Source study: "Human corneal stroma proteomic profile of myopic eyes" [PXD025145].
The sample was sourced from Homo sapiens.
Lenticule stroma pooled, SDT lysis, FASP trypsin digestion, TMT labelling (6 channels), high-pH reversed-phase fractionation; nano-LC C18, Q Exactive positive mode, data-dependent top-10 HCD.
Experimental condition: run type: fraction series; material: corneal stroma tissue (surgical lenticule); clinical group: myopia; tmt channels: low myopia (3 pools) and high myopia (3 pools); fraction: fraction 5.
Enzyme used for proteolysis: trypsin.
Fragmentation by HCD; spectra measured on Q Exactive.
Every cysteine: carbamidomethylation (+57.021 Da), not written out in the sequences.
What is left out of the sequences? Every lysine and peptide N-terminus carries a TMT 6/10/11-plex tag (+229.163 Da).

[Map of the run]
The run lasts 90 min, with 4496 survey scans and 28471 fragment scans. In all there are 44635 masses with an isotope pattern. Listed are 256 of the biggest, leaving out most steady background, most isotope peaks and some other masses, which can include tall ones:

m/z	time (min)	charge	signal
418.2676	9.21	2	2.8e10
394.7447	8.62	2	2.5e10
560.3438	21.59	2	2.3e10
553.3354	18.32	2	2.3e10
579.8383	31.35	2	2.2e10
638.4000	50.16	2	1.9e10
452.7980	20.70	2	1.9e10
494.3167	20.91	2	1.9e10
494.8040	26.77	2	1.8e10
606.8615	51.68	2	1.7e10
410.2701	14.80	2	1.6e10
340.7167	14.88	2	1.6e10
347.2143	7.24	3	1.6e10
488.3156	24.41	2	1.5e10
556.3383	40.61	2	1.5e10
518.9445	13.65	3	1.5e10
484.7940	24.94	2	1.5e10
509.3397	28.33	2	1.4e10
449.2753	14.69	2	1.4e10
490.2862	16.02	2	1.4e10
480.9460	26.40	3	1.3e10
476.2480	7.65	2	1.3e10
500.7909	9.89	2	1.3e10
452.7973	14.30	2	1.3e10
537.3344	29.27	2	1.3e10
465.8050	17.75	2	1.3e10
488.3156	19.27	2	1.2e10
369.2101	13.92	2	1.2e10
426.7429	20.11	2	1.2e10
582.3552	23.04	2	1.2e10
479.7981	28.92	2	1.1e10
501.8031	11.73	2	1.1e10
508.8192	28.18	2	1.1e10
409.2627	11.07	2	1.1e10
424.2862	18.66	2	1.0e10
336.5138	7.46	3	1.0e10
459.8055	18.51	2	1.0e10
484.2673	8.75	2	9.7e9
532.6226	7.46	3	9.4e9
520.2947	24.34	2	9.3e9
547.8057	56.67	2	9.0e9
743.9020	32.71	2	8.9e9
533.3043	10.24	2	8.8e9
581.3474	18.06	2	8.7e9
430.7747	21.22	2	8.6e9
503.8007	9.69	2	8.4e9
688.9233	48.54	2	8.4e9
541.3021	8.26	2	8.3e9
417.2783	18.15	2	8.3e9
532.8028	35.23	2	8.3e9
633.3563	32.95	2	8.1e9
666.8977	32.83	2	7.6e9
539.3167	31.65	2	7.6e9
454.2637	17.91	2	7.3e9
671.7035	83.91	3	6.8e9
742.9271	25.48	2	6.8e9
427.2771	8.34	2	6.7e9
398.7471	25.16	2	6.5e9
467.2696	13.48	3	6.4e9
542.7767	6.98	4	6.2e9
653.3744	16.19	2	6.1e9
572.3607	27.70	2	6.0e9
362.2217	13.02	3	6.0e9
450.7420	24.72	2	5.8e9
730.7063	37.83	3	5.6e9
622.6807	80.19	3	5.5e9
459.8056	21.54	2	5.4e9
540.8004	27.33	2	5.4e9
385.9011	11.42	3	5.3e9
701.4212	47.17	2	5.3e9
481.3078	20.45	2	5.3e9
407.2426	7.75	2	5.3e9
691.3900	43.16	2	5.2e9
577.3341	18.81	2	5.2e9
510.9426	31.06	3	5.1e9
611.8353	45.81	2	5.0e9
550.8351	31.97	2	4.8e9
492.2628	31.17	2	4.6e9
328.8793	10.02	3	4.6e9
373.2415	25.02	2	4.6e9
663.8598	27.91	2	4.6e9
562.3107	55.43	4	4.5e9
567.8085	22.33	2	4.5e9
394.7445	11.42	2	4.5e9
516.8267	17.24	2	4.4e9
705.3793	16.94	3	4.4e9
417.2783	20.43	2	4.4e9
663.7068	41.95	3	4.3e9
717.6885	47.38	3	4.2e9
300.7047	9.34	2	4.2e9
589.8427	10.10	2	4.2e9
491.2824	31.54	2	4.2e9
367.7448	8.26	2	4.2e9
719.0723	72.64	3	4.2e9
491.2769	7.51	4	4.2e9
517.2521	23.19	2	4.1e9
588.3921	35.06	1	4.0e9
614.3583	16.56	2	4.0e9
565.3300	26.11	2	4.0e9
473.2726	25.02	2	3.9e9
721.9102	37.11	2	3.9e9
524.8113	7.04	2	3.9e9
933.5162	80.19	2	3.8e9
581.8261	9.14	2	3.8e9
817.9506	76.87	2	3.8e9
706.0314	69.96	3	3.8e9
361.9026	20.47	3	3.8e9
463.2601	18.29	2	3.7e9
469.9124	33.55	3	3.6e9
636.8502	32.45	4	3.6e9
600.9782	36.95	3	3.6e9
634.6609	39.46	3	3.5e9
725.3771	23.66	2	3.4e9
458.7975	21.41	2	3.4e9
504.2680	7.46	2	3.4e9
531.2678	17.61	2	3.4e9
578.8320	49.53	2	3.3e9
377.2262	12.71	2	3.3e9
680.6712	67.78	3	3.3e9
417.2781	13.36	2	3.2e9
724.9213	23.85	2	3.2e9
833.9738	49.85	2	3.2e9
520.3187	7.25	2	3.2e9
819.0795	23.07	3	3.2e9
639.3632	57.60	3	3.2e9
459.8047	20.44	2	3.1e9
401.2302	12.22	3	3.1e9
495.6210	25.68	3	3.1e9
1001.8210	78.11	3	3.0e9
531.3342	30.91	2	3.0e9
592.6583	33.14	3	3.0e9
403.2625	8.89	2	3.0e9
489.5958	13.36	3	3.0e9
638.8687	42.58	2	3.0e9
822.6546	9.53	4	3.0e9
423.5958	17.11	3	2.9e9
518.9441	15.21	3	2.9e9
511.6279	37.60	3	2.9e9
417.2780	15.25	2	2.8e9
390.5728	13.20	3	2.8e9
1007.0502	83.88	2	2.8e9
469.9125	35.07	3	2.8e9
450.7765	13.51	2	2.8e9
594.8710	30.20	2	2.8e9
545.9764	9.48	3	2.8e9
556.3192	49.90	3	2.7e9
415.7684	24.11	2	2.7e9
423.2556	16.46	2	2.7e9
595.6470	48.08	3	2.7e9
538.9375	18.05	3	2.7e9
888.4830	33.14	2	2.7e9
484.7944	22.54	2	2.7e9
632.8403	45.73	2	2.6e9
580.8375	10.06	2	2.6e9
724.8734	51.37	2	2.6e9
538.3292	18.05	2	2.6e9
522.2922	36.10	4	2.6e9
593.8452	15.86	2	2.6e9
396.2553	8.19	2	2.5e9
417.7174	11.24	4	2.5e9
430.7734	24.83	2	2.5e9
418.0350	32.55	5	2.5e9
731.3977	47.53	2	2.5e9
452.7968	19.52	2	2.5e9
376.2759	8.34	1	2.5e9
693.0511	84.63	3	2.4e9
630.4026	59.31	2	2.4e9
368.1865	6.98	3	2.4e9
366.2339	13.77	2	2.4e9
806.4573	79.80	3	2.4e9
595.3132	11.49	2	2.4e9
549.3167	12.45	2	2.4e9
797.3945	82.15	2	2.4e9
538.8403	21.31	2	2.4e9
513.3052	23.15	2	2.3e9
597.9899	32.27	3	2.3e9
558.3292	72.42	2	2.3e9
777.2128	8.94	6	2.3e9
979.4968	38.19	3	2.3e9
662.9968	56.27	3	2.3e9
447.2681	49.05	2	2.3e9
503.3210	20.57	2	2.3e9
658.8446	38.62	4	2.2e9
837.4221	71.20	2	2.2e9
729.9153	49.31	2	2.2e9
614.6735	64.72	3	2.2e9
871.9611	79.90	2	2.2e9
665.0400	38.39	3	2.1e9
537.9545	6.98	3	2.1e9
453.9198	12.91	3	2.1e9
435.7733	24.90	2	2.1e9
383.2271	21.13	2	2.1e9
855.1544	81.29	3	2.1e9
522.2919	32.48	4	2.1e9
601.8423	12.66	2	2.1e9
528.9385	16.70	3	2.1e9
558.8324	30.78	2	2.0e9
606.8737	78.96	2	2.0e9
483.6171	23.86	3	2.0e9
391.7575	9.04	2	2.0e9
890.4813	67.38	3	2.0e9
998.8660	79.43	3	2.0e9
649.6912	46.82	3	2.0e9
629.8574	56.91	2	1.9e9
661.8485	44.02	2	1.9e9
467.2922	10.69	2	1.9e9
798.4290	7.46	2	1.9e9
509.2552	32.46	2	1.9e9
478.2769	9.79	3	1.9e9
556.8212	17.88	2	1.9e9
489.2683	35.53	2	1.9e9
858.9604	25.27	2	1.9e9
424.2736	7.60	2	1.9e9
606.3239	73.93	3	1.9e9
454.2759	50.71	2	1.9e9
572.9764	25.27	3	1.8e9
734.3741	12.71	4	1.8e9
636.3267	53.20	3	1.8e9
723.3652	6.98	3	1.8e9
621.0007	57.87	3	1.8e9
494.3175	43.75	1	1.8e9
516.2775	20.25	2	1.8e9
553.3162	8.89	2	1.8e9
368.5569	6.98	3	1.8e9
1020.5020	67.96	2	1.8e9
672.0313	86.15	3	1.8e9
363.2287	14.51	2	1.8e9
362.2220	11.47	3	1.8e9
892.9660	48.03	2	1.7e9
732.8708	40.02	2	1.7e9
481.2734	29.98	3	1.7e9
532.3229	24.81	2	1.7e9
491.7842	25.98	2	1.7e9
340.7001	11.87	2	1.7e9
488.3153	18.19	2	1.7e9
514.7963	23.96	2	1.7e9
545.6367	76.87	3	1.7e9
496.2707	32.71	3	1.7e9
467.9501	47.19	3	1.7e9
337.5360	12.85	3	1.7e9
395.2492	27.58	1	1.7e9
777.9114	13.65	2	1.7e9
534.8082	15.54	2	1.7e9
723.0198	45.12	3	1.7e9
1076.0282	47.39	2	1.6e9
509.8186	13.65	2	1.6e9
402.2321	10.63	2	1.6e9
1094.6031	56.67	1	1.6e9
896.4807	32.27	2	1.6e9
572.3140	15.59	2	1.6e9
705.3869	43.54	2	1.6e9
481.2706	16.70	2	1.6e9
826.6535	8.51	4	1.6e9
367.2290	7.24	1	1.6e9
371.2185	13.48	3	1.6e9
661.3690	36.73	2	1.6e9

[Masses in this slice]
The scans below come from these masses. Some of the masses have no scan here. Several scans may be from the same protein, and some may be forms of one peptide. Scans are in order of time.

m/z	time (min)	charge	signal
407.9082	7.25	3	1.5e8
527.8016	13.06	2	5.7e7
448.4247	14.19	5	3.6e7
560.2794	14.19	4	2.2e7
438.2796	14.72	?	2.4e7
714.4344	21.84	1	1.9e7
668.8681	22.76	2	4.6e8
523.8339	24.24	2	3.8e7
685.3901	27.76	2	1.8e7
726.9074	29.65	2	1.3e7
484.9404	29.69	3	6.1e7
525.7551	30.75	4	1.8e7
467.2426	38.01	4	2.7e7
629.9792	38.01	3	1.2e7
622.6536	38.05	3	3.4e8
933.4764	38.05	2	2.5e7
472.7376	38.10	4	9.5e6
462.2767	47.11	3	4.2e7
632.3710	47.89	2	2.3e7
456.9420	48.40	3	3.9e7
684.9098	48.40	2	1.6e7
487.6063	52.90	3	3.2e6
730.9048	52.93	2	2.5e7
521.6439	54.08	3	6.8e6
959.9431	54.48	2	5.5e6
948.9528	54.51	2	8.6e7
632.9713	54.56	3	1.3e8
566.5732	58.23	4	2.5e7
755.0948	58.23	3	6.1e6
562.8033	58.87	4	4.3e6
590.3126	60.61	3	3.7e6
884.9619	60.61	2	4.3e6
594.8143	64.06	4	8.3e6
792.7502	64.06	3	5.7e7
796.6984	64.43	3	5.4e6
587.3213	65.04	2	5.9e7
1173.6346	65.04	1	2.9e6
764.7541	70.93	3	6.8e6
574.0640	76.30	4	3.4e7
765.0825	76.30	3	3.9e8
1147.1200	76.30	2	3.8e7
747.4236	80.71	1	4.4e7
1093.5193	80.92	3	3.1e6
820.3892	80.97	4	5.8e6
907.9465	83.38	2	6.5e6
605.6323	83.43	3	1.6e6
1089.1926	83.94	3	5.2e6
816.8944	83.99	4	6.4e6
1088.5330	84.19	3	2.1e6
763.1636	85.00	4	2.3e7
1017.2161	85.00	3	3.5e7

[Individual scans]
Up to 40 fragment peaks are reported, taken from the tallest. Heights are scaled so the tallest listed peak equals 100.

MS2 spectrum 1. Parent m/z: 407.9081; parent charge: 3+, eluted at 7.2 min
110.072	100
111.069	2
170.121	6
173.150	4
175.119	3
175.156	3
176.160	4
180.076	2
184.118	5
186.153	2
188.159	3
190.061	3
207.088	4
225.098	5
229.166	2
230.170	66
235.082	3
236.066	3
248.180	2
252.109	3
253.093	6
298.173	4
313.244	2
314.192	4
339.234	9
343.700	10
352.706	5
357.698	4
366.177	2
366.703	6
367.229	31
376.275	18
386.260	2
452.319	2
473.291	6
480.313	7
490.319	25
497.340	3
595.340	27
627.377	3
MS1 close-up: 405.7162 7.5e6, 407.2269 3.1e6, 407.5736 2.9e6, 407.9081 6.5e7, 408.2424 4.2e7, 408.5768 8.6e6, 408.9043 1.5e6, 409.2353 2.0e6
What each peak is: imm H at 110.072, tag ion at 230.170, b1 at 367.229, b3 at 595.340, a1 at 339.234, b2 at 480.313, b1++ at 184.118, b3++ at 298.173, y5++ at 314.192, y5 at 627.377, y1 at 175.119, a2 at 452.319
Sequence: HLDQ[Deamidated]IIPR - low, 60%; anything else - low, 40%

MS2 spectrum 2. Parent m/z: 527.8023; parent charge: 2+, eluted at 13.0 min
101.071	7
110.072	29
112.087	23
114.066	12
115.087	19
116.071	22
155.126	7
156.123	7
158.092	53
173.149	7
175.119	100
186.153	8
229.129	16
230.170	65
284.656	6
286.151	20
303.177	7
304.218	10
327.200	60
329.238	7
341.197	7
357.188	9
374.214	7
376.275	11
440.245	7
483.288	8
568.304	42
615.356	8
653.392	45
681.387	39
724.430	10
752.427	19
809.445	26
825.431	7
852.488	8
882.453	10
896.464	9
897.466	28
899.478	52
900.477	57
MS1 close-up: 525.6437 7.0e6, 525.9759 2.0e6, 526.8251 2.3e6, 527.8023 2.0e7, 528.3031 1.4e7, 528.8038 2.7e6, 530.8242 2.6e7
What each peak is: y1 at 175.119, tag ion at 230.170, y1-NH3 at 158.092, a5 at 653.392, b5 at 681.387, imm H at 110.072, imm R-NH3 at 112.087, y2-NH3 at 286.151, b6 at 752.427, a6 at 724.430, y3-NH3 at 357.188, b5++ at 341.197, y2 at 303.177, y3 at 374.214, imm Q at 101.071
Sequence: GLSHGAQR - high, 95%

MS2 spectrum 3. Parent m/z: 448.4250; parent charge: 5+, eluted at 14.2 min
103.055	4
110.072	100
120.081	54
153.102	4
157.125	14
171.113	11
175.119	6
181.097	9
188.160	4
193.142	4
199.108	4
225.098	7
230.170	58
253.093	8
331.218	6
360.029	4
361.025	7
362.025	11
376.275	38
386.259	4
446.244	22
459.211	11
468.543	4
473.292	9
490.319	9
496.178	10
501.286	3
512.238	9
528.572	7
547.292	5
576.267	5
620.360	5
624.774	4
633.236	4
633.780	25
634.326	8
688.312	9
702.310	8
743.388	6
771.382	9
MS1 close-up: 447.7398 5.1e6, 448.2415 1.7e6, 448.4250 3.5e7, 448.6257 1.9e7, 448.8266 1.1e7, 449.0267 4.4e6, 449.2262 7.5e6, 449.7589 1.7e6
What each peak is: imm H at 110.072, tag ion at 230.170, imm F at 120.081, y1 at 376.275, b9++ at 633.780, b2 at 446.244, int. PT-CO at 171.113, int. HDQD at 496.178, b5 at 771.382, y2 at 490.319, b7++ at 512.238, y2-NH3 at 473.292, int. PT-H2O at 181.097, b4 at 634.326, b10++ at 702.310, int. HD at 253.093, int. SH at 225.098, b1 at 331.218, a5 at 743.388, b8++ at 576.267, y3-NH3 at 620.360, b3 at 547.292, b10+++ at 468.543, b9-H2O++ at 624.774, int. PT at 199.108
Sequence: TDTSHHDQDHPTFNK - very high, 99%

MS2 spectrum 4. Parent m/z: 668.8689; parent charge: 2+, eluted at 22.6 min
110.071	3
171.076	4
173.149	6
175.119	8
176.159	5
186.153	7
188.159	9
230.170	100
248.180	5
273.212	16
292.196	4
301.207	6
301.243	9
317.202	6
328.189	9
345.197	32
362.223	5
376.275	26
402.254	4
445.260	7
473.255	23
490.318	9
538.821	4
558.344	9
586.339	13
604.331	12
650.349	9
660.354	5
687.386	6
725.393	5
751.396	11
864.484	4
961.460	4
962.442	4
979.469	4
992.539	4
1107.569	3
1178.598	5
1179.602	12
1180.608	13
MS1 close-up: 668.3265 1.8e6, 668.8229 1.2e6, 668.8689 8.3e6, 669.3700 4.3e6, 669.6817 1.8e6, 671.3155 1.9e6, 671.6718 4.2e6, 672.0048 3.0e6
What each peak is: tag ion at 230.170, b1 at 345.197, y1 at 376.275, b2 at 473.255, b3 at 586.339, y4 at 751.396, y3 at 650.349, a3 at 558.344, y2 at 490.318, a2 at 445.260, b4 at 687.386, a1 at 317.202, prec-NH3++ at 660.354, y6 at 992.539, y5 at 864.484, b6 at 961.460
Sequence: DQLTCNK - very high, 99%

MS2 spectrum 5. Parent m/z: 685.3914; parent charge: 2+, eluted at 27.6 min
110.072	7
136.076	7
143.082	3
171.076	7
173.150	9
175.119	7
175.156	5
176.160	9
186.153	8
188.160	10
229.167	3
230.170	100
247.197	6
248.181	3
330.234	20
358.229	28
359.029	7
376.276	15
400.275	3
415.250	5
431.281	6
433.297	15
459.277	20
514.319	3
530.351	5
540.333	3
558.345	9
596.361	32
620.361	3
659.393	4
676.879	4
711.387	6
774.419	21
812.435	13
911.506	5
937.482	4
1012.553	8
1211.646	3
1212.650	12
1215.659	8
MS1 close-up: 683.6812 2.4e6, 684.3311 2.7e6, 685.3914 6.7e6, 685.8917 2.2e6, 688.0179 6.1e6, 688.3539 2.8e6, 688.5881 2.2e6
What each peak is: tag ion at 230.170, y3 at 596.361, b1 at 358.229, b5 at 774.419, b2 at 459.277, a1 at 330.234, y2 at 433.297, y1 at 376.276, y5 at 812.435, b3 at 558.345, y7 at 1012.553, imm Y at 136.076, y4 at 711.387, a2 at 431.281, a3 at 530.351, y6 at 911.506, b4 at 659.393, prec-NH3++ at 676.879, b6 at 937.482, b3-H2O at 540.333
Sequence: QTVTDYGK - very high, 99%

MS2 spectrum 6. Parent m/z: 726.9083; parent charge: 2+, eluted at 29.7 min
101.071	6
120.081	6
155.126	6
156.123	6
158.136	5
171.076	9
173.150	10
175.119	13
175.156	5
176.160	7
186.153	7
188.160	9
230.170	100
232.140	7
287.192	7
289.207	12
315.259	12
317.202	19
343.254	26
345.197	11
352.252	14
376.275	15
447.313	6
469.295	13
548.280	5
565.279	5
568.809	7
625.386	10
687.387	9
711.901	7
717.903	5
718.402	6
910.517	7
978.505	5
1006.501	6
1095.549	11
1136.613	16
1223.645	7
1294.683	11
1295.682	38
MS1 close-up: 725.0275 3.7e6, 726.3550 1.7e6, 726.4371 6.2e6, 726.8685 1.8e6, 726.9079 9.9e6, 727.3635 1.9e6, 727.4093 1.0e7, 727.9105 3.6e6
What each peak is: tag ion at 230.170, b1 at 317.202, y8 at 1136.613, y1 at 376.275, a1 at 289.207, y6 at 910.517, y8++ at 568.809, imm Q at 101.071, y2 at 447.313, b7 at 1006.501, prec-H2O++ M+1 at 718.402, prec-H2O++ at 717.903, a7 at 978.505
Sequence: SPELQAEAK and a sodium ion in place of a proton (+21.982 Da), position not fixed by the fragments - high, 90%

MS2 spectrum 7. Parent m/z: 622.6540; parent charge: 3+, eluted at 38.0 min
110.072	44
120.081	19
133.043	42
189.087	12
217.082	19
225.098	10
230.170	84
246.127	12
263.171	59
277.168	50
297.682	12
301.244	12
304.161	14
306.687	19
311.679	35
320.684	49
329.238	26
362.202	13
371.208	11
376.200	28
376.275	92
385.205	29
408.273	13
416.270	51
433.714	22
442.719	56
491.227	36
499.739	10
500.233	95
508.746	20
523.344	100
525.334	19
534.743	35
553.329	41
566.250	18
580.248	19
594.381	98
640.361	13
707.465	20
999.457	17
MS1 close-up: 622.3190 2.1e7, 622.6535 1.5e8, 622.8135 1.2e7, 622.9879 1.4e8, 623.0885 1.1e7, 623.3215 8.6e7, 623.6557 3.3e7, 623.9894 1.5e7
What each peak is: y2 at 523.344, y3 at 594.381, b7++ at 500.233, y1 at 376.275, tag ion at 230.170, b6++ at 442.719, b2 at 416.270, b3++ at 277.168, b4++ at 320.684, imm H at 110.072, imm C(cam) at 133.043, b3 at 553.329, b7-H2O++ at 491.227, b4-H2O++ at 311.679, b5++ at 385.205, b5-H2O++ at 376.200, b1 at 329.238, b6-H2O++ at 433.714, y4 at 707.465, imm F at 120.081, a3 at 525.334, int. SE at 217.082, b8++ at 580.248, b7 at 999.457, b4 at 640.361, int. SE-CO at 189.087, a1 at 301.244, int. SH at 225.098
Sequence: VSHSEDDCLAFK - very high, 99%

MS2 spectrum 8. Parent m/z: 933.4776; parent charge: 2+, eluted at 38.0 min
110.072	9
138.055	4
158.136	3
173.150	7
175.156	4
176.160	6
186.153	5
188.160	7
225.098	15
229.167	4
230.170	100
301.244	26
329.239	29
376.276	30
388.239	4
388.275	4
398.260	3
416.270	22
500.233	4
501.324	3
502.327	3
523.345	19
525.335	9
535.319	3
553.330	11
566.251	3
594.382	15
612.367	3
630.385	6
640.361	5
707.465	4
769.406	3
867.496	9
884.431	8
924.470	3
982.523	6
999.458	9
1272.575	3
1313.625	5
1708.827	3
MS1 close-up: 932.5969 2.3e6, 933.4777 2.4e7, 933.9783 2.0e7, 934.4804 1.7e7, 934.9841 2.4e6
Same neutral mass as scan 7, in a different charge state and at about the same time. The peaks in common include scan 7's b3, b4, b7, b7++, y1, y2, y3 and y4.
What each peak is: tag ion at 230.170, y1 at 376.276, b1 at 329.239, a1 at 301.244, b2 at 416.270, y2 at 523.345, int. SH at 225.098, y3 at 594.382, b3 at 553.330, a3 at 525.335, y5 at 867.496, b7 at 999.458, imm H at 110.072, b6 at 884.431, y6 at 982.523, b4 at 640.361, y9 at 1313.625, a2 at 388.275, y4 at 707.465, b7++ at 500.233, b5 at 769.406, b2-H2O at 398.260, prec-H2O++ at 924.470, b3-H2O at 535.319, a4 at 612.367, b9 at 1272.575
Sequence: VSHSEDDCLAFK - very high, 99%

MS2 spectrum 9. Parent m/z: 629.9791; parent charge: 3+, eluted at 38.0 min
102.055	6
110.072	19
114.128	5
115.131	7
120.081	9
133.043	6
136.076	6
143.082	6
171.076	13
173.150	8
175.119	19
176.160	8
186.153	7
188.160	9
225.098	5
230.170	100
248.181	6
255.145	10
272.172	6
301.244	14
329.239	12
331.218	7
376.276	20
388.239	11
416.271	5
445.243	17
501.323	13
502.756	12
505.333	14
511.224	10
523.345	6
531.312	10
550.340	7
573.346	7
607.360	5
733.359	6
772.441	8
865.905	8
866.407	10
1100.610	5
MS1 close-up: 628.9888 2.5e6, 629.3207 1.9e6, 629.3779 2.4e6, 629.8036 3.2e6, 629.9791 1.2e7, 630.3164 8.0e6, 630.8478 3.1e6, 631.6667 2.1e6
Against scan 8, this peptide measures about 21.97 Da heavier. The peaks in common include scan 8's b1, b2, y1 and y2. Shifted by that mass, divided by the ion's charge: scan 8's b7++ to 511.224.
What each peak is: tag ion at 230.170, y1 at 376.276, imm H at 110.072, a1 at 301.244, y2-H2O at 505.333, b1 at 329.239, y6++ at 502.756, b7++ at 511.224, imm F at 120.081, imm E at 102.055, y2 at 523.345, imm C(cam) at 133.043, b2 at 416.271
Sequence: VSHSEDDCLAFK with a sodium ion in place of a proton (+21.982 Da) (unlocalised) - high, 90%

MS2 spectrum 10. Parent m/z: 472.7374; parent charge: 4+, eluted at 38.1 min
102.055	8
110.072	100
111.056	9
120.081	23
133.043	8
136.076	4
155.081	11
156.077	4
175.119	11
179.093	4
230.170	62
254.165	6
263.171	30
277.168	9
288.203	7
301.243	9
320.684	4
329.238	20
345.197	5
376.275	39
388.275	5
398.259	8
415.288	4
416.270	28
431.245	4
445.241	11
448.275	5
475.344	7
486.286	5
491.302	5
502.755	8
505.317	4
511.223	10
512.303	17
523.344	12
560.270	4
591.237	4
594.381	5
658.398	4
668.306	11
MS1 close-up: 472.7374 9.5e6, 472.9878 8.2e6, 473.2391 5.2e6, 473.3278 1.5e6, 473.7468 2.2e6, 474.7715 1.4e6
Same neutral mass as scan 9, at another charge and at about the same time. Recurring here: that scan's b1, b2, b7++, y1, y2 and y6++.
What each peak is: imm H at 110.072, tag ion at 230.170, y1 at 376.275, b2 at 416.270, imm F at 120.081, b1 at 329.238, y2 at 523.344, y9++ at 668.306, b7++ at 511.223, b3++ at 277.168, a1 at 301.243, imm E at 102.055, b2-H2O at 398.259, y6++ at 502.755, imm C(cam) at 133.043, y3 at 594.381, a2 at 388.275, b8++ at 591.237, b4++ at 320.684, y7++ at 560.270
Sequence: VSHSEDDCLAFK + a sodium ion in place of a proton (+21.982 Da) (site open) - high, 90%

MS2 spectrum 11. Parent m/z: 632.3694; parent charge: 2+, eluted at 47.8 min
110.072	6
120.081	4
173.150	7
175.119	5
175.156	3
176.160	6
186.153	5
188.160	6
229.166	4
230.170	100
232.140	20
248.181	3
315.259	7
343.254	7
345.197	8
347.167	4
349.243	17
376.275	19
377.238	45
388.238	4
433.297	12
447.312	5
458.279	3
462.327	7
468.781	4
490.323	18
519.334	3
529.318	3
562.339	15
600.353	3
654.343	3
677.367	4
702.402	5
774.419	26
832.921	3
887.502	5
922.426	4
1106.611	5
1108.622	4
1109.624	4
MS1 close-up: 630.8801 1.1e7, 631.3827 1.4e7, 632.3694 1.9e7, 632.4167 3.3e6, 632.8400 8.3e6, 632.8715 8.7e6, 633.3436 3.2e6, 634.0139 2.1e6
What each peak is: tag ion at 230.170, b1 at 377.238, y5 at 774.419, y1 at 376.275, b2 at 490.323, a1 at 349.243, y3 at 562.339, y2 at 433.297, a2 at 462.327, y6 at 887.502, b4 at 702.402, imm F at 120.081, y4 at 677.367
Sequence: FLPDEGK - very high, 99%

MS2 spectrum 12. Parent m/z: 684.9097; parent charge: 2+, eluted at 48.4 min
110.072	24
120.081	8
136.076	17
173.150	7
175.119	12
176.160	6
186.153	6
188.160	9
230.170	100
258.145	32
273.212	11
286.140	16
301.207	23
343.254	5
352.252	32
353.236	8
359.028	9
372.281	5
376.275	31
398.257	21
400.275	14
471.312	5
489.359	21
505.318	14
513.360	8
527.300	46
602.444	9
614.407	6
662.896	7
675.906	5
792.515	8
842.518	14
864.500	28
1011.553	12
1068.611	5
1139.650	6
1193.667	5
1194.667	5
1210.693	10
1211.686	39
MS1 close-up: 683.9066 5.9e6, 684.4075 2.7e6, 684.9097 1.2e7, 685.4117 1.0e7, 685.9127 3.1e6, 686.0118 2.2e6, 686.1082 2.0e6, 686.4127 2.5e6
What each peak is: tag ion at 230.170, y2 at 527.300, y1 at 376.275, b1 at 301.207, b2 at 400.275, b6 at 842.518, a1 at 273.212, b3 at 513.360, b4 at 614.407, y7 at 1068.611, prec-H2O++ at 675.906, a2 at 372.281
Sequence: AVLTIDEK and a sodium ion in place of a proton (+21.982 Da), position not fixed by the fragments - high, 90%

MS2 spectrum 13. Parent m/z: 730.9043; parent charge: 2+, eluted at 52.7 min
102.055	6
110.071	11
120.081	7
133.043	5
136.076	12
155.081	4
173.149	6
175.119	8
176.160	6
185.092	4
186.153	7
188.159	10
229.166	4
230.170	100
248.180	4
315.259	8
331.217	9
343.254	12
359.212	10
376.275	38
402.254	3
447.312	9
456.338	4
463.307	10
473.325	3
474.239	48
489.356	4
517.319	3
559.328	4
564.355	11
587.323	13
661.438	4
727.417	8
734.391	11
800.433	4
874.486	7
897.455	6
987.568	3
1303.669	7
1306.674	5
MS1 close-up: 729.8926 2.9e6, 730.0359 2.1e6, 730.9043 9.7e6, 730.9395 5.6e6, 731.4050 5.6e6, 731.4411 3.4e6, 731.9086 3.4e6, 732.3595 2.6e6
What each peak is: tag ion at 230.170, b2 at 474.239, y1 at 376.275, b3 at 587.323, imm Y at 136.076, y3 at 564.355, b4 at 734.391, y2 at 463.307, b1 at 359.212, a1 at 331.217, y4 at 727.417, imm F at 120.081, y5 at 874.486, imm E at 102.055, b5 at 897.455, a3 at 559.328, y6 at 987.568
Sequence: EDIFYTSK - very high, 99%

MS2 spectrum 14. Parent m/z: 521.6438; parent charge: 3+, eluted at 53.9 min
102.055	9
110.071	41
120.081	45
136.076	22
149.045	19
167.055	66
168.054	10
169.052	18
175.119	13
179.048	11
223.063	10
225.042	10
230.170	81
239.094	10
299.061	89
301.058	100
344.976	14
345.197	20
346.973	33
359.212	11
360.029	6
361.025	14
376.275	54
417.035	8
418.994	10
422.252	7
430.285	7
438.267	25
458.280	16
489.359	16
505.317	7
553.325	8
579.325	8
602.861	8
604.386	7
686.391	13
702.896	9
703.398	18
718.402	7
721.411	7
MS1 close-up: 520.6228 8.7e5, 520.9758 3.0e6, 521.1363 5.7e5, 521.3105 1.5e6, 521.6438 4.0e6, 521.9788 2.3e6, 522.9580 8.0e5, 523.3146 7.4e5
What each peak is: tag ion at 230.170, y1 at 376.275, b2 at 458.280, y2 at 489.359, b1 at 359.212, imm E at 102.055, y8++ at 602.861, y7++ at 553.325, a2 at 430.285
Sequence: EVRGSCRLK - low, 60%; anything else - low, 40%

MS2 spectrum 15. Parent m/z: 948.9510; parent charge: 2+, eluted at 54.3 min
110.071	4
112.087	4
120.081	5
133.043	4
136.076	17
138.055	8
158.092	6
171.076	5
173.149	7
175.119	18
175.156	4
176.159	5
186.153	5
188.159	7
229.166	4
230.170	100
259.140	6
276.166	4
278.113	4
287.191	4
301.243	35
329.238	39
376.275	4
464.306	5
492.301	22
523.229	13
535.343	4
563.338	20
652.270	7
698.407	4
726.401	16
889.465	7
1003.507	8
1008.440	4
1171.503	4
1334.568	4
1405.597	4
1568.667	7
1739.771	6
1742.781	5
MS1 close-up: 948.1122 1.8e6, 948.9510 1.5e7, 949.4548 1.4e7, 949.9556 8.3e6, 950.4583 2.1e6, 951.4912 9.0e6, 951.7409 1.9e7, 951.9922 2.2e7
What each peak is: tag ion at 230.170, b1 at 329.238, a1 at 301.243, b2 at 492.301, b3 at 563.338, y1 at 175.119, imm Y at 136.076, b4 at 726.401, y4 at 523.229, b6 at 1003.507, y12 at 1568.667, y5 at 652.270, b5 at 889.465, y1-NH3 at 158.092, y2-NH3 at 259.140, a2 at 464.306, y2 at 276.166, y10 at 1334.568, y11 at 1405.597, a3 at 535.343, y8 at 1008.440, y9 at 1171.503, imm R-NH3 at 112.087, imm C(cam) at 133.043, a4 at 698.407, int. YN at 278.113
Sequence: VYAYYNLEESCTR - very high, 99%

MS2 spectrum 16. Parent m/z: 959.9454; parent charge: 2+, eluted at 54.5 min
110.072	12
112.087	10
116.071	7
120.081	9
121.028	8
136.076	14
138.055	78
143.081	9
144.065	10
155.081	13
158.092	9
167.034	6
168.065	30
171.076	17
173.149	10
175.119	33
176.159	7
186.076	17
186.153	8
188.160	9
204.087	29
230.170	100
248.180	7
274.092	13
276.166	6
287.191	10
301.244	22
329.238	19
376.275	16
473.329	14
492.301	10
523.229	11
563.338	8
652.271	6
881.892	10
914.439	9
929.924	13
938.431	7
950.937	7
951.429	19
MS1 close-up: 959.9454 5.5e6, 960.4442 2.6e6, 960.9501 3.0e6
Relative to scan 15, this peptide measures about 21.99 Da heavier. The peaks in common include scan 15's b1, b2, b3, y1, y2, y4 and y5.
What each peak is: tag ion at 230.170, y1 at 175.119, a1 at 301.244, b1 at 329.238, prec-NH3++ at 951.429, imm Y at 136.076, y4 at 523.229, b2 at 492.301, imm R-NH3 at 112.087, y1-NH3 at 158.092, b3 at 563.338, prec-H2O++ at 950.937, y2 at 276.166, y5 at 652.271
Sequence: VYAYYNLEESCTR + a sodium ion in place of a proton (+21.982 Da) (site open) - high, 90%

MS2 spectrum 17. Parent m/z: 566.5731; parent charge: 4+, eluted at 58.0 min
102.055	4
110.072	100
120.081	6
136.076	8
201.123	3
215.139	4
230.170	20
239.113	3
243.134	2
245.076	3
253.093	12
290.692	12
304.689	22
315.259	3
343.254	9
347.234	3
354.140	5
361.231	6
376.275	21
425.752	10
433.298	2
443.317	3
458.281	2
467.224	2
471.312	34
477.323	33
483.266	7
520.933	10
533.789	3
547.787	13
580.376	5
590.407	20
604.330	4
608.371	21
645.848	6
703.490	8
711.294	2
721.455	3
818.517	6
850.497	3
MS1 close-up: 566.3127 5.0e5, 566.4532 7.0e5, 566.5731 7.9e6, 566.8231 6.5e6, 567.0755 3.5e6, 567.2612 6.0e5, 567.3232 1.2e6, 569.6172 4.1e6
What each peak is: imm H at 110.072, b2 at 471.312, y2 at 477.323, b3++ at 304.689, y1 at 376.275, b3 at 608.371, y3 at 590.407, tag ion at 230.170, b7++ at 547.787, int. HD at 253.093, b5++ at 425.752, b11+++ at 520.933, b1 at 343.254, y4 at 703.490, b6++ at 483.266, y5 at 818.517, b4++ at 361.231, b9-H2O++ at 645.848, int. THD at 354.140, a3 at 580.376, int. LT at 215.139, b8++ at 604.330, imm E at 102.055, int. TH at 239.113, int. EN[Deamidated] at 245.076, a1 at 315.259, b5 at 850.497, b4 at 721.455, a2 at 443.317, int. LTHD at 467.224, int. LE at 243.134
Sequence: LQHLEN[Deamidated]ELTHDIITK - very high, 99%

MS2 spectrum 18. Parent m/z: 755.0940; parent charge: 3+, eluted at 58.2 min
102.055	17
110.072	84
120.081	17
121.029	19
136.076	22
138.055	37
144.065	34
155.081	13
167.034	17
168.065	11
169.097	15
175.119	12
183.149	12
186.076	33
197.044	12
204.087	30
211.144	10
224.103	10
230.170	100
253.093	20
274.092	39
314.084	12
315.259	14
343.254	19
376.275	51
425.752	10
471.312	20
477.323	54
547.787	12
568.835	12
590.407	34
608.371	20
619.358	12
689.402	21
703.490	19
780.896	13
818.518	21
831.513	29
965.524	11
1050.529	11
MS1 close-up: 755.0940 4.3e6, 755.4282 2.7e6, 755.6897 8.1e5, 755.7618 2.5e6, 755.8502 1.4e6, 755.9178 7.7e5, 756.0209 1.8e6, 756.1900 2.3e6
The same neutral mass as scan 17, in a different charge state and at about the same time. Shared peaks include scan 17's b3, b5++, b7++, y1, y2, y3, y4 and y5.
What each peak is: tag ion at 230.170, imm H at 110.072, y2 at 477.323, y1 at 376.275, y3 at 590.407, y5 at 818.518, b2 at 471.312, b3 at 608.371, y4 at 703.490, b1 at 343.254, imm E at 102.055, a1 at 315.259, b11++ at 780.896, b7++ at 547.787, b6 at 965.524, b5++ at 425.752
Sequence: LQHLEN[Deamidated]ELTHDIITK - very high, 99%

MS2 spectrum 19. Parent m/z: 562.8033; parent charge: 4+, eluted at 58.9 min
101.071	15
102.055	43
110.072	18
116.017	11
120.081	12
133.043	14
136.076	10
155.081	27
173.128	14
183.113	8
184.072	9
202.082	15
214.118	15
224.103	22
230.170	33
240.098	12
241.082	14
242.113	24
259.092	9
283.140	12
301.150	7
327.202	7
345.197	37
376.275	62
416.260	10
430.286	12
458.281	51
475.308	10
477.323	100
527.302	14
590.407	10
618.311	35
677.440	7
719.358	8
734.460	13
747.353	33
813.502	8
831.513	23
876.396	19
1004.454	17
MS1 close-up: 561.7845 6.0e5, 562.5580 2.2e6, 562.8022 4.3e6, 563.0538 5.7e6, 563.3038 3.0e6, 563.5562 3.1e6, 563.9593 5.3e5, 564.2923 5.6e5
What each peak is: y2 at 477.323, y1 at 376.275, b2 at 458.281, imm E at 102.055, b1 at 345.197, b3 at 618.311, b4 at 747.353, tag ion at 230.170, int. PG at 155.081, int. PGS at 242.113, y6 at 831.513, int. PGS-H2O at 224.103, b5 at 876.396, b6 at 1004.454, int. NS at 202.082, int. VN at 214.118, imm Q at 101.071, int. EE-H2O at 241.082, imm C(cam) at 133.043, y5 at 734.460, int. VNS-H2O at 283.140, a2 at 430.286, y3 at 590.407, y6++ at 416.260, int. NS-H2O at 184.072, int. EE at 259.092, a4 at 719.358, y6-H2O at 813.502, int. VNS at 301.150, y4 at 677.440
Sequence: DICEEQVNSLPGSITK - very high, 99%

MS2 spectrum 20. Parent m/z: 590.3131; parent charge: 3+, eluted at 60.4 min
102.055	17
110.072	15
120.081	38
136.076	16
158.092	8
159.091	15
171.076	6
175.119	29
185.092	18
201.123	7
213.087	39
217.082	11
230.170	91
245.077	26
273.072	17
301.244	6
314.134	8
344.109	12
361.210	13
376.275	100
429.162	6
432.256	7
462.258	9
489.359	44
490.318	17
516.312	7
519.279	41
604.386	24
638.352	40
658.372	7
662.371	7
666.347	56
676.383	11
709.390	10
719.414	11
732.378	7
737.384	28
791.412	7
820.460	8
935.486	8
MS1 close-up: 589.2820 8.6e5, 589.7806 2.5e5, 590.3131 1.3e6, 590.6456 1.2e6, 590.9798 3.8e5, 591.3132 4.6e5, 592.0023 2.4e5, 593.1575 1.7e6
What each peak is: y1 at 376.275, tag ion at 230.170, b4 at 666.347, y2 at 489.359, b3 at 519.279, a4 at 638.352, int. PD at 213.087, imm F at 120.081, b5 at 737.384, y3 at 604.386, int. PD-CO at 185.092, b1 at 361.210, int. DT at 217.082, y4 at 719.414, a5 at 709.390, b2 at 462.258, y5 at 820.460, int. PDT at 314.134, y6 at 935.486, int. PDTD at 429.162
Sequence: MTGFAPDTDDLK - very high, 99%

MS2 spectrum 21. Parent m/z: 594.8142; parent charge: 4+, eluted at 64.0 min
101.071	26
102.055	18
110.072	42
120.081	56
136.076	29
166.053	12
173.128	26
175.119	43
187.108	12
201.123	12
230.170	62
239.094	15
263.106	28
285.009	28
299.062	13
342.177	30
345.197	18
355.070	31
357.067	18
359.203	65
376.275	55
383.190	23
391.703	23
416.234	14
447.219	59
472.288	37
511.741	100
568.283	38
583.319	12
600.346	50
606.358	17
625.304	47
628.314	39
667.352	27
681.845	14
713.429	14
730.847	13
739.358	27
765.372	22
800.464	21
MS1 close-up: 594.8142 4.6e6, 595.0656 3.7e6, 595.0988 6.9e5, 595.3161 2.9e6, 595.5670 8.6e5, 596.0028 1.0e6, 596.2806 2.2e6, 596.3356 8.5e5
What each peak is: b7++ at 511.741, y3 at 359.203, tag ion at 230.170, b6++ at 447.219, y5 at 600.346, b9++ at 625.304, y1 at 175.119, imm H at 110.072, b4 at 628.314, b8++ at 568.283, y4 at 472.288, y3-NH3 at 342.177, b11++ at 739.358, imm Q at 101.071, int. SL-CO at 173.128, b5++ at 383.190, b5 at 765.372, y7 at 800.464, b1 at 345.197, imm E at 102.055, y6 at 713.429, b10++ at 681.845, b2 at 416.234, b11-NH3++ at 730.847, int. SL at 201.123, int. VS at 187.108, y5-NH3 at 583.319
Sequence: DAPDHQELNLDVSLQLPSR - very high, 99%

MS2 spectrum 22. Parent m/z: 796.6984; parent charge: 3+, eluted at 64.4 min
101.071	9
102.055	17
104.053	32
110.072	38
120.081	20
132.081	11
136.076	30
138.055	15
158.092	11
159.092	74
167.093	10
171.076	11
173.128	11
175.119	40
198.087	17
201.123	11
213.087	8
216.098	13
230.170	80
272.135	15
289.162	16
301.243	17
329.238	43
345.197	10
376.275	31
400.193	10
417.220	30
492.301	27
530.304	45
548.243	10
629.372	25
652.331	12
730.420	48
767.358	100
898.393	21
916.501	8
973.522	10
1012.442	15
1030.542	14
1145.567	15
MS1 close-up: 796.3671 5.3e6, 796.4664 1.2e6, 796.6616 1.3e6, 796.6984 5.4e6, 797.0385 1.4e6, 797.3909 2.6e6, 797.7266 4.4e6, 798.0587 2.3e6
What each peak is: b4 at 767.358, tag ion at 230.170, imm W at 159.092, y6 at 730.420, y4 at 530.304, b1 at 329.238, y1 at 175.119, imm M at 104.053, imm Y at 136.076, y3 at 417.220, b2 at 492.301, y5 at 629.372, b5 at 898.393, int. NT-H2O at 198.087, a1 at 301.243, imm E at 102.055, y2 at 289.162, b6 at 1012.442, y2-NH3 at 272.135, y10 at 1145.567, y9 at 1030.542, int. NT at 216.098, b3 at 652.331, int. TV-CO at 173.128, y1-NH3 at 158.092, int. TV at 201.123, y3-NH3 at 400.193, y8 at 973.522, imm Q at 101.071, y7 at 916.501
Sequence: VYCDMNTEN[Deamidated]GGWTVIQNR at M+1 - very low, 35%; VYCDMN[Deamidated]TEN[Deamidated]GGWTVIQNR - very low, 15%; anything else - low, 50%
The extra dalton could be deamidation or an isotope peak.

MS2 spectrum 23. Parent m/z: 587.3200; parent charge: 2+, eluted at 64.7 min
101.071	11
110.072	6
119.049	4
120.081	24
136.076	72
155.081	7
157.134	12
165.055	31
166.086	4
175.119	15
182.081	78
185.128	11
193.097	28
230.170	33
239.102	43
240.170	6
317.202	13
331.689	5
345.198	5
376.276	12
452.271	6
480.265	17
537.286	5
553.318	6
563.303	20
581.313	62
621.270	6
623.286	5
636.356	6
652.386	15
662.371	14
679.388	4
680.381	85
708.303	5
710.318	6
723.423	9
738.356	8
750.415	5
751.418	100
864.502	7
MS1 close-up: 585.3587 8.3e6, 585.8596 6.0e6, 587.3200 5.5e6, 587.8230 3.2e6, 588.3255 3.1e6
What each peak is: b5 at 751.418, b4 at 680.381, y1 at 182.081, imm Y at 136.076, b3 at 581.313, y2 at 239.102, tag ion at 230.170, b3-H2O at 563.303, b2 at 480.265, a4 at 652.386, b4-H2O at 662.371, b1 at 317.202, int. AI-CO at 157.134, int. AI at 185.128, a5 at 723.423, b6 at 864.502, a3 at 553.318, a2 at 452.271
Sequence: SYTVAIAGY - very high, 99%

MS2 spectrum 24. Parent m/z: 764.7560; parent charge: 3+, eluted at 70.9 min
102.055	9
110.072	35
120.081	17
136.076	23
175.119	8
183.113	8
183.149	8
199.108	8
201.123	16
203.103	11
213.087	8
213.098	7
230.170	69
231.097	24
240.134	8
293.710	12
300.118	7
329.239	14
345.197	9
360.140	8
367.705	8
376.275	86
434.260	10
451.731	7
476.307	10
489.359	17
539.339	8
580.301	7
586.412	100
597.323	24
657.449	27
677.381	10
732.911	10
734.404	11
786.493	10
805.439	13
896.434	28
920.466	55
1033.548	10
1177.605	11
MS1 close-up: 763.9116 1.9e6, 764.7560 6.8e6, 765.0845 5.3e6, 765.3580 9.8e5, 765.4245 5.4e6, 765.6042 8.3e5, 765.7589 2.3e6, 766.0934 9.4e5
What each peak is: y3 at 586.412, y1 at 376.275, tag ion at 230.170, b7 at 920.466, y4 at 657.449, int. TE at 231.097, imm F at 120.081, y2 at 489.359, int. LS at 201.123, b1 at 329.239, b6 at 805.439, y3++ at 293.710, int. TE-CO at 203.103, b5 at 734.404, b10 at 1177.605, y5 at 786.493, b2 at 476.307, b8 at 1033.548, b4 at 677.381, imm E at 102.055, int. TEE at 360.140, int. LS-H2O at 183.113, int. TE-H2O at 213.087
Sequence: VFSNGADLSGVTEEAPLK - very high, 99%

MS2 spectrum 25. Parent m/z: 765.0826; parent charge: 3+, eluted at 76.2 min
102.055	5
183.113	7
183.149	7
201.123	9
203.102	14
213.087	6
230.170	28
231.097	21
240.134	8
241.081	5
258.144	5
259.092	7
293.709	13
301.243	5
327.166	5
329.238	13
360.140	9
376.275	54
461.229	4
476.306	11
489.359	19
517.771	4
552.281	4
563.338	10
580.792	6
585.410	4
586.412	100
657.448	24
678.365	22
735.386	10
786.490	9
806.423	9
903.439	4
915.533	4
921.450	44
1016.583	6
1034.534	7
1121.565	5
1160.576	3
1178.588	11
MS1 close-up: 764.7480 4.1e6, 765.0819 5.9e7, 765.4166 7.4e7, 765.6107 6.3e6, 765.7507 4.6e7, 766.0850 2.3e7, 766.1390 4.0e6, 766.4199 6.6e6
Compared with scan 24, this peptide measures about 0.98 Da heavier. The peaks in common include that scan's b1, b2, y1, y2, y3, y3++, y4 and y5. Shifted by that mass: that scan's b4 to 678.365, b5 to 735.386, b6 to 806.423, b7 to 921.450, b8 to 1034.534.
What each peak is: y3 at 586.412, y1 at 376.275, b7 at 921.450, tag ion at 230.170, y4 at 657.448, b4 at 678.365, int. TE at 231.097, y2 at 489.359, int. TE-CO at 203.102, y3++ at 293.709, b1 at 329.238, b10 at 1178.588, b2 at 476.306, b5 at 735.386, b3 at 563.338, y5 at 786.490, int. TEE at 360.140, b6 at 806.423, int. LS at 201.123, int. LSG-H2O at 240.134, b8 at 1034.534, int. LS-H2O at 183.113, int. EE at 259.092, int. TE-H2O at 213.087, y7 at 1016.583, a1 at 301.243, int. EE-H2O at 241.081, b9 at 1121.565, imm E at 102.055, int. LSG at 258.144, y6 at 915.533, b7-H2O at 903.439, b10-H2O at 1160.576
Sequence: VFSN[Deamidated]GADLSGVTEEAPLK - very high, 99%

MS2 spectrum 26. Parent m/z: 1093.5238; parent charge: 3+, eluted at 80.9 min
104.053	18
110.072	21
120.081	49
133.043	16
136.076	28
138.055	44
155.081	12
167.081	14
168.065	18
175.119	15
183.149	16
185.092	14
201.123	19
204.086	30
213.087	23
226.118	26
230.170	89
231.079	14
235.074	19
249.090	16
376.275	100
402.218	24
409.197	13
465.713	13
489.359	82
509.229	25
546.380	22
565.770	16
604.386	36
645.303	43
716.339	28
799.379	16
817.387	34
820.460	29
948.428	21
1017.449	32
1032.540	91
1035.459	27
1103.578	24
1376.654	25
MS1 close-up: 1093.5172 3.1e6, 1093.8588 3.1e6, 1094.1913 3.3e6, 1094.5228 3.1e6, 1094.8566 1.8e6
Compared with scan 20, this peptide measures about 1509.63 Da heavier. The peaks in common include scan 20's y1, y2, y3 and y5.
What each peak is: y1 at 376.275, y7 at 1032.540, tag ion at 230.170, y2 at 489.359, imm F at 120.081, b4 at 645.303, y3 at 604.386, b6 at 817.387, b8-H2O at 1017.449, y5 at 820.460, b5 at 716.339, b8 at 1035.459, b11 at 1376.654, b2 at 402.218, y8 at 1103.578, int. PD at 213.087, b7 at 948.428, int. SI at 201.123, int. SM[Oxidation] at 235.074, imm M at 104.053, int. M[Oxidation]T at 249.090, b6-H2O at 799.379, int. PD-CO at 185.092, int. M[Oxidation]T-H2O at 231.079
Sequence: GDQDATMSILDISM[Oxidation]M[Oxidation]TGFAPDTDDLK - very high, 99%

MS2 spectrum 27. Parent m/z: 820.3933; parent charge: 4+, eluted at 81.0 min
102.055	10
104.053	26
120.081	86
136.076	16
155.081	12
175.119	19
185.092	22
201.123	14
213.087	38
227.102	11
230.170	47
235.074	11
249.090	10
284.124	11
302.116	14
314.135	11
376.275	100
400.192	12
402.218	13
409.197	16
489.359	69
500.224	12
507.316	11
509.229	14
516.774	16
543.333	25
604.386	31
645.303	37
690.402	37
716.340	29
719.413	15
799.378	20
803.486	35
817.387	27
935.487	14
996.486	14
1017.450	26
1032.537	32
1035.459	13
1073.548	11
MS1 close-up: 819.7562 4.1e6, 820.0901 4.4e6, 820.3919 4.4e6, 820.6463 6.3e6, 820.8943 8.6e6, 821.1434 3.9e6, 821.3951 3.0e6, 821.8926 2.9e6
Same neutral mass as scan 26, at another charge and at about the same time. The peaks in common include that scan's b4, b5, b6, b8, y1, y2, y3 and y7.
What each peak is: y1 at 376.275, imm F at 120.081, y2 at 489.359, tag ion at 230.170, int. PD at 213.087, b4 at 645.303, y7 at 1032.537, y3 at 604.386, b5 at 716.340, b6 at 817.387, imm M at 104.053, b8-H2O at 1017.450, int. PD-CO at 185.092, b6-H2O at 799.378, y7++ at 516.774, y4 at 719.413, int. SI at 201.123, y6 at 935.487, b8 at 1035.459, b2 at 402.218, int. PDT at 314.135, int. APD at 284.124, int. SM[Oxidation] at 235.074, int. M[Oxidation]T at 249.090
Sequence: GDQDATMSILDISM[Oxidation]M[Oxidation]TGFAPDTDDLK - high, 90%

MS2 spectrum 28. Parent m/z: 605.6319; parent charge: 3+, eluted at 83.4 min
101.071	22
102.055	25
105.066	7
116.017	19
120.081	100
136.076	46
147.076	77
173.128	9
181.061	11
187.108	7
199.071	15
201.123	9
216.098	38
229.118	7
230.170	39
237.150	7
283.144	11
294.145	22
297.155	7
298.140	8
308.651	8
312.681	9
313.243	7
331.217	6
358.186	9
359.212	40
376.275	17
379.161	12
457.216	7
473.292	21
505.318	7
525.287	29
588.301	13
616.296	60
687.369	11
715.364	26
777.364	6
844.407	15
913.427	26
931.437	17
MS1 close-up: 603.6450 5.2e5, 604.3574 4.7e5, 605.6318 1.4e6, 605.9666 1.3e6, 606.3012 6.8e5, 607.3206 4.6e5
What each peak is: imm F at 120.081, y1 at 147.076, b3 at 616.296, imm Y at 136.076, b1 at 359.212, tag ion at 230.170, int. SQ at 216.098, b6-H2O at 913.427, b4 at 715.364, imm E at 102.055, y2 at 294.145, imm Q at 101.071, b6 at 931.437, b5 at 844.407, a3 at 588.301, int. SQY at 379.161, a4 at 687.369, int. SL at 201.123, int. SL-CO at 173.128, int. VS at 187.108, int. VE at 229.118, a1 at 331.217
Sequence: EPCVESLVSQYFQ - very high, 99%

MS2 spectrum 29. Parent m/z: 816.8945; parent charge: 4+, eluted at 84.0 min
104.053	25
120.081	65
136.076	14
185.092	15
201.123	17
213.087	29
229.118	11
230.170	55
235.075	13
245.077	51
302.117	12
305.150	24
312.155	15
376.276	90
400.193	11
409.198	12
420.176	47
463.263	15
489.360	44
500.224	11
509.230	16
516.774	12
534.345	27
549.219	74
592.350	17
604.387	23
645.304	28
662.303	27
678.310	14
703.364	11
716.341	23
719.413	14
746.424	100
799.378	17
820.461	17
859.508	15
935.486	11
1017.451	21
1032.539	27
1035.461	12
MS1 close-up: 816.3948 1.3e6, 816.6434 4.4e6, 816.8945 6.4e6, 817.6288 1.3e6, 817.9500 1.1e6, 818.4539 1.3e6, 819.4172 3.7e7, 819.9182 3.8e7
What each peak is: y1 at 376.276, imm F at 120.081, tag ion at 230.170, y2 at 489.360, b4 at 645.304, y7 at 1032.539, imm M at 104.053, y3 at 604.387, b5 at 716.341, b8-H2O at 1017.451, y5 at 820.461, b6-H2O at 799.378, y4 at 719.413, y7++ at 516.774, b8 at 1035.461, y6 at 935.486
Sequence: GDQDATMSILDISMM[Oxidation]TGFAPDTDDLK at M+2 - low, 45%; GDQDATMSILDISM[Oxidation]MTGFAPDTDDLK at M+2 - low, 45%
The site of the modification is ambiguous.

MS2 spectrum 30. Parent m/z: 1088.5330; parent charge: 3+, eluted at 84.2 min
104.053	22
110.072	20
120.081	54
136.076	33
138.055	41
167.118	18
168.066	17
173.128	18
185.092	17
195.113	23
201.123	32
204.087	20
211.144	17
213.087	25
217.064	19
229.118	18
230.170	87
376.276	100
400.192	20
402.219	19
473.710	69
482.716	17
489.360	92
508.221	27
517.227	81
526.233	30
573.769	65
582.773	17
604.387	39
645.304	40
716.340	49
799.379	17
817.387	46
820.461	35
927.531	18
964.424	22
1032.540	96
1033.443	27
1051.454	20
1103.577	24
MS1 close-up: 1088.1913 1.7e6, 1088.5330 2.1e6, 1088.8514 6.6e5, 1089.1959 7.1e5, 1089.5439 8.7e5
What each peak is: y1 at 376.276, y7 at 1032.540, y2 at 489.360, tag ion at 230.170, imm F at 120.081, b5 at 716.340, b6 at 817.387, b4 at 645.304, y3 at 604.387, y5 at 820.461, int. SI at 201.123, b8-H2O at 1033.443, int. PD at 213.087, y8 at 1103.577, imm M at 104.053, b7 at 964.424, b8 at 1051.454, b2 at 402.219, int. LD at 229.118, int. SI-CO at 173.128, b6-H2O at 799.379, int. PD-CO at 185.092
Sequence: GDQDATM[Oxidation]SILDISMMTGFAPDTDDLK at M+1 - high, 90%

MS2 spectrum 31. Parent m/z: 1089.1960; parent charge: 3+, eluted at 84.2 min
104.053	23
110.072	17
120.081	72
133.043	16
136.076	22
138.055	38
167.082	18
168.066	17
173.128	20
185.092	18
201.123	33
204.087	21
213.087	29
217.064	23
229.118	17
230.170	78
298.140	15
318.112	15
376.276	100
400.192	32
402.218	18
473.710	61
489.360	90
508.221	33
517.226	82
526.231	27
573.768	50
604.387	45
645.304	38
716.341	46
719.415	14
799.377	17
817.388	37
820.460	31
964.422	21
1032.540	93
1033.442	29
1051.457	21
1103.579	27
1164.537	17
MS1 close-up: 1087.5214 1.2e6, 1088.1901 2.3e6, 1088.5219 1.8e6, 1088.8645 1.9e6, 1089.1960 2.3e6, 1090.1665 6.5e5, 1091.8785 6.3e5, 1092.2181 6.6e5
What each peak is: y1 at 376.276, y7 at 1032.540, y2 at 489.360, tag ion at 230.170, imm F at 120.081, b5 at 716.341, y3 at 604.387, b4 at 645.304, b6 at 817.388, int. SI at 201.123, y5 at 820.460, int. PD at 213.087, b8-H2O at 1033.442, y8 at 1103.579, imm M at 104.053, b7 at 964.422, b8 at 1051.457, int. SI-CO at 173.128, int. PD-CO at 185.092, b2 at 402.218, int. LD at 229.118, b9 at 1164.537, b6-H2O at 799.377, y4 at 719.415
Sequence: GDQDATM[Oxidation]SILDISMMTGFAPDTDDLK at M+3 - very high, 99%

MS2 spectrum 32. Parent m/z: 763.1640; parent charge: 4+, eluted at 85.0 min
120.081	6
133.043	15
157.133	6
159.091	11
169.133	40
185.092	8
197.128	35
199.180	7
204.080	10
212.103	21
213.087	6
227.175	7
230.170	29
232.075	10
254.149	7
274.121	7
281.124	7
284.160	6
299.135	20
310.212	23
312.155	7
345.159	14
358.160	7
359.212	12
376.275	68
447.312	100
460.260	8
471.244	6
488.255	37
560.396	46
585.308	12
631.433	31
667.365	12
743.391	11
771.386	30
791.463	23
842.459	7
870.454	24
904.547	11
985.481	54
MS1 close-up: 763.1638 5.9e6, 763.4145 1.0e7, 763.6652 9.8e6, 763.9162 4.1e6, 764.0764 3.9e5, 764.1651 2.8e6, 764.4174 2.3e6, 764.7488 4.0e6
What each peak is: y2 at 447.312, y1 at 376.275, b6 at 985.481, y3 at 560.396, int. PV-CO at 169.133, b2 at 488.255, int. PV at 197.128, y4 at 631.433, b4 at 771.386, tag ion at 230.170, b5 at 870.454, int. PVL at 310.212, y5 at 791.463, int. PN at 212.103, int. PNS at 299.135, imm C(cam) at 133.043, int. LCA at 345.159, int. PVLLED at 667.365, b1 at 359.212, b3 at 585.308, a4 at 743.391, imm W at 159.091, y6 at 904.547, int. CA at 232.075, int. CA-CO at 204.080, a2 at 460.260, int. SP at 185.092, int. PNS-H2O at 281.124, int. LC at 274.121, int. LL-CO at 199.180, int. VDP at 312.155, int. LL at 227.175, int. LED at 358.160, a5 at 842.459, int. DP at 213.087, int. SPV at 284.160, int. LLED at 471.244
Sequence: EEPWVDPNSPVLLEDPVLCALAK - very high, 99%

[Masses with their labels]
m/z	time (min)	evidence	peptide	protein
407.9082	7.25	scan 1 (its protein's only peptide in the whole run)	HLDQ[Deamidated]IIPR (uncertain)	GCN1, if the peptide is right (rests on one peptide)
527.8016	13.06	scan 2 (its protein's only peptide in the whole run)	GLSHGAQR	HDAC10 (rests on one peptide)
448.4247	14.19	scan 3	TDTSHHDQDHPTFNK	SERPINA1
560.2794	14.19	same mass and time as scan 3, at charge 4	TDTSHHDQDHPTFNK	SERPINA1
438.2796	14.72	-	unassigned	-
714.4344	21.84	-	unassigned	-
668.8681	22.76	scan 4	DQLTCNK	C3
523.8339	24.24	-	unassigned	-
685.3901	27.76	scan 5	QTVTDYGK	APOA2
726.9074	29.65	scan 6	SPELQAEAK with a sodium ion in place of a proton (+21.982 Da); the site is not settled	APOA2
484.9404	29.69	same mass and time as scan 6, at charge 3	SPELQAEAK, carrying a sodium ion in place of a proton (+21.982 Da) at an undetermined site	APOA2
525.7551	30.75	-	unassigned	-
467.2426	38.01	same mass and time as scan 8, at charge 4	VSHSEDDCLAFK	C3
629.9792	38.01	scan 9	VSHSEDDCLAFK, carrying a sodium ion in place of a proton (+21.982 Da) at an undetermined site	C3
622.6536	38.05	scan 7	VSHSEDDCLAFK	C3
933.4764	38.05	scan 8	VSHSEDDCLAFK	C3
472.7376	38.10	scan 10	VSHSEDDCLAFK plus a sodium ion in place of a proton (+21.982 Da), site not determined	C3
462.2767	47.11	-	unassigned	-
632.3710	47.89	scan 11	FLPDEGK	SERPINA1
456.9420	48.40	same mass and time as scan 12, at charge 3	AVLTIDEK, carrying a sodium ion in place of a proton (+21.982 Da) at an undetermined site	SERPINA1 (or a close relative)
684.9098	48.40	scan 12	AVLTIDEK with a sodium ion in place of a proton (+21.982 Da) (unlocalised)	SERPINA1 (or a close relative)
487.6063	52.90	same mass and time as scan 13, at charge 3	EDIFYTSK	AKR1C1 (or a close relative)
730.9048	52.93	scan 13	EDIFYTSK	AKR1C1 (or a close relative)
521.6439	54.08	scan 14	EVRGSCRLK (uncertain)	-
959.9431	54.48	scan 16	VYAYYNLEESCTR plus a sodium ion in place of a proton (+21.982 Da), site not determined	C3
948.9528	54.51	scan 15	VYAYYNLEESCTR	C3
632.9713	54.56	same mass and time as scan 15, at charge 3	VYAYYNLEESCTR	C3
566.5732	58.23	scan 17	LQHLEN[Deamidated]ELTHDIITK	SERPINA1
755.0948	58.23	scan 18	LQHLEN[Deamidated]ELTHDIITK	SERPINA1
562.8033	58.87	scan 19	DICEEQVNSLPGSITK	C3
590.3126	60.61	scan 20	MTGFAPDTDDLK	C3
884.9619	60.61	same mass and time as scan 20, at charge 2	MTGFAPDTDDLK	C3
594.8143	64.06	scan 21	DAPDHQELNLDVSLQLPSR	C3
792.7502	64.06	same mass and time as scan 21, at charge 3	DAPDHQELNLDVSLQLPSR	C3
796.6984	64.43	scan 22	VYCDMNTEN[Deamidated]GGWTVIQNR at M+1 (only a guess)	FGB, if the peptide is right
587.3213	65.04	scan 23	SYTVAIAGY	C3
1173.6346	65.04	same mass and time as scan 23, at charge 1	SYTVAIAGY	C3
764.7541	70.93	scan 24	VFSNGADLSGVTEEAPLK	SERPINA1
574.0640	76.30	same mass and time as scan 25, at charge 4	VFSN[Deamidated]GADLSGVTEEAPLK	SERPINA1
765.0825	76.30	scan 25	VFSN[Deamidated]GADLSGVTEEAPLK	SERPINA1
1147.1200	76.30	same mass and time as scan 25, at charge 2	VFSN[Deamidated]GADLSGVTEEAPLK	SERPINA1
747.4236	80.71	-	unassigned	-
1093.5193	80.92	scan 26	GDQDATMSILDISM[Oxidation]M[Oxidation]TGFAPDTDDLK	C3
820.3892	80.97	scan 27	GDQDATMSILDISM[Oxidation]M[Oxidation]TGFAPDTDDLK	C3
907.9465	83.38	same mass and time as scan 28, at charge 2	EPCVESLVSQYFQ	APOA2
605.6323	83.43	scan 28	EPCVESLVSQYFQ	APOA2
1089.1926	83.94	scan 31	GDQDATM[Oxidation]SILDISMMTGFAPDTDDLK at M+3	C3
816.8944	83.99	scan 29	GDQDATMSILDISMM[Oxidation]TGFAPDTDDLK at M+2 (site uncertain)	C3
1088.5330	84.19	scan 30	GDQDATM[Oxidation]SILDISMMTGFAPDTDDLK at M+1	C3
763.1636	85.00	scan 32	EEPWVDPNSPVLLEDPVLCALAK	AKR1C1 (or a close relative)
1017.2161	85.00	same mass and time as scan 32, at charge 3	EEPWVDPNSPVLLEDPVLCALAK	AKR1C1 (or a close relative)

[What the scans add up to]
- Scans 3, 11, 12, 17, 18, 24 and 25: 5 peptides of Alpha-1-antitrypsin (SERPINA1, P01009). These scans cover residues 35-49, 277-298, 335-352 and 360-367 of its 418 residues. 1 of the peptides could also come from a close relative.
- Scans 4, 7, 8, 9, 10, 15, 16, 19, 20, 21, 23, 26, 27, 29, 30 and 31: 8 peptides of Complement C3 (C3, P01024). These scans cover residues 1156-1171, 1186-1194, 1285-1303, 1354-1360, 1394-1419, 1451-1462 and 1479-1491 of its 1663 residues.
- Scans 5, 6 and 28: 3 peptides of Apolipoprotein A-II (APOA2, P02652). These scans cover residues 27-46 and 54-62 of its 100 residues.
- Scans 13 and 32: 2 peptides of Aldo-keto reductase family 1 member C1 (AKR1C1, Q04828). These scans cover residues 77-84 and 224-246 of its 323 residues. Each could also come from a close relative.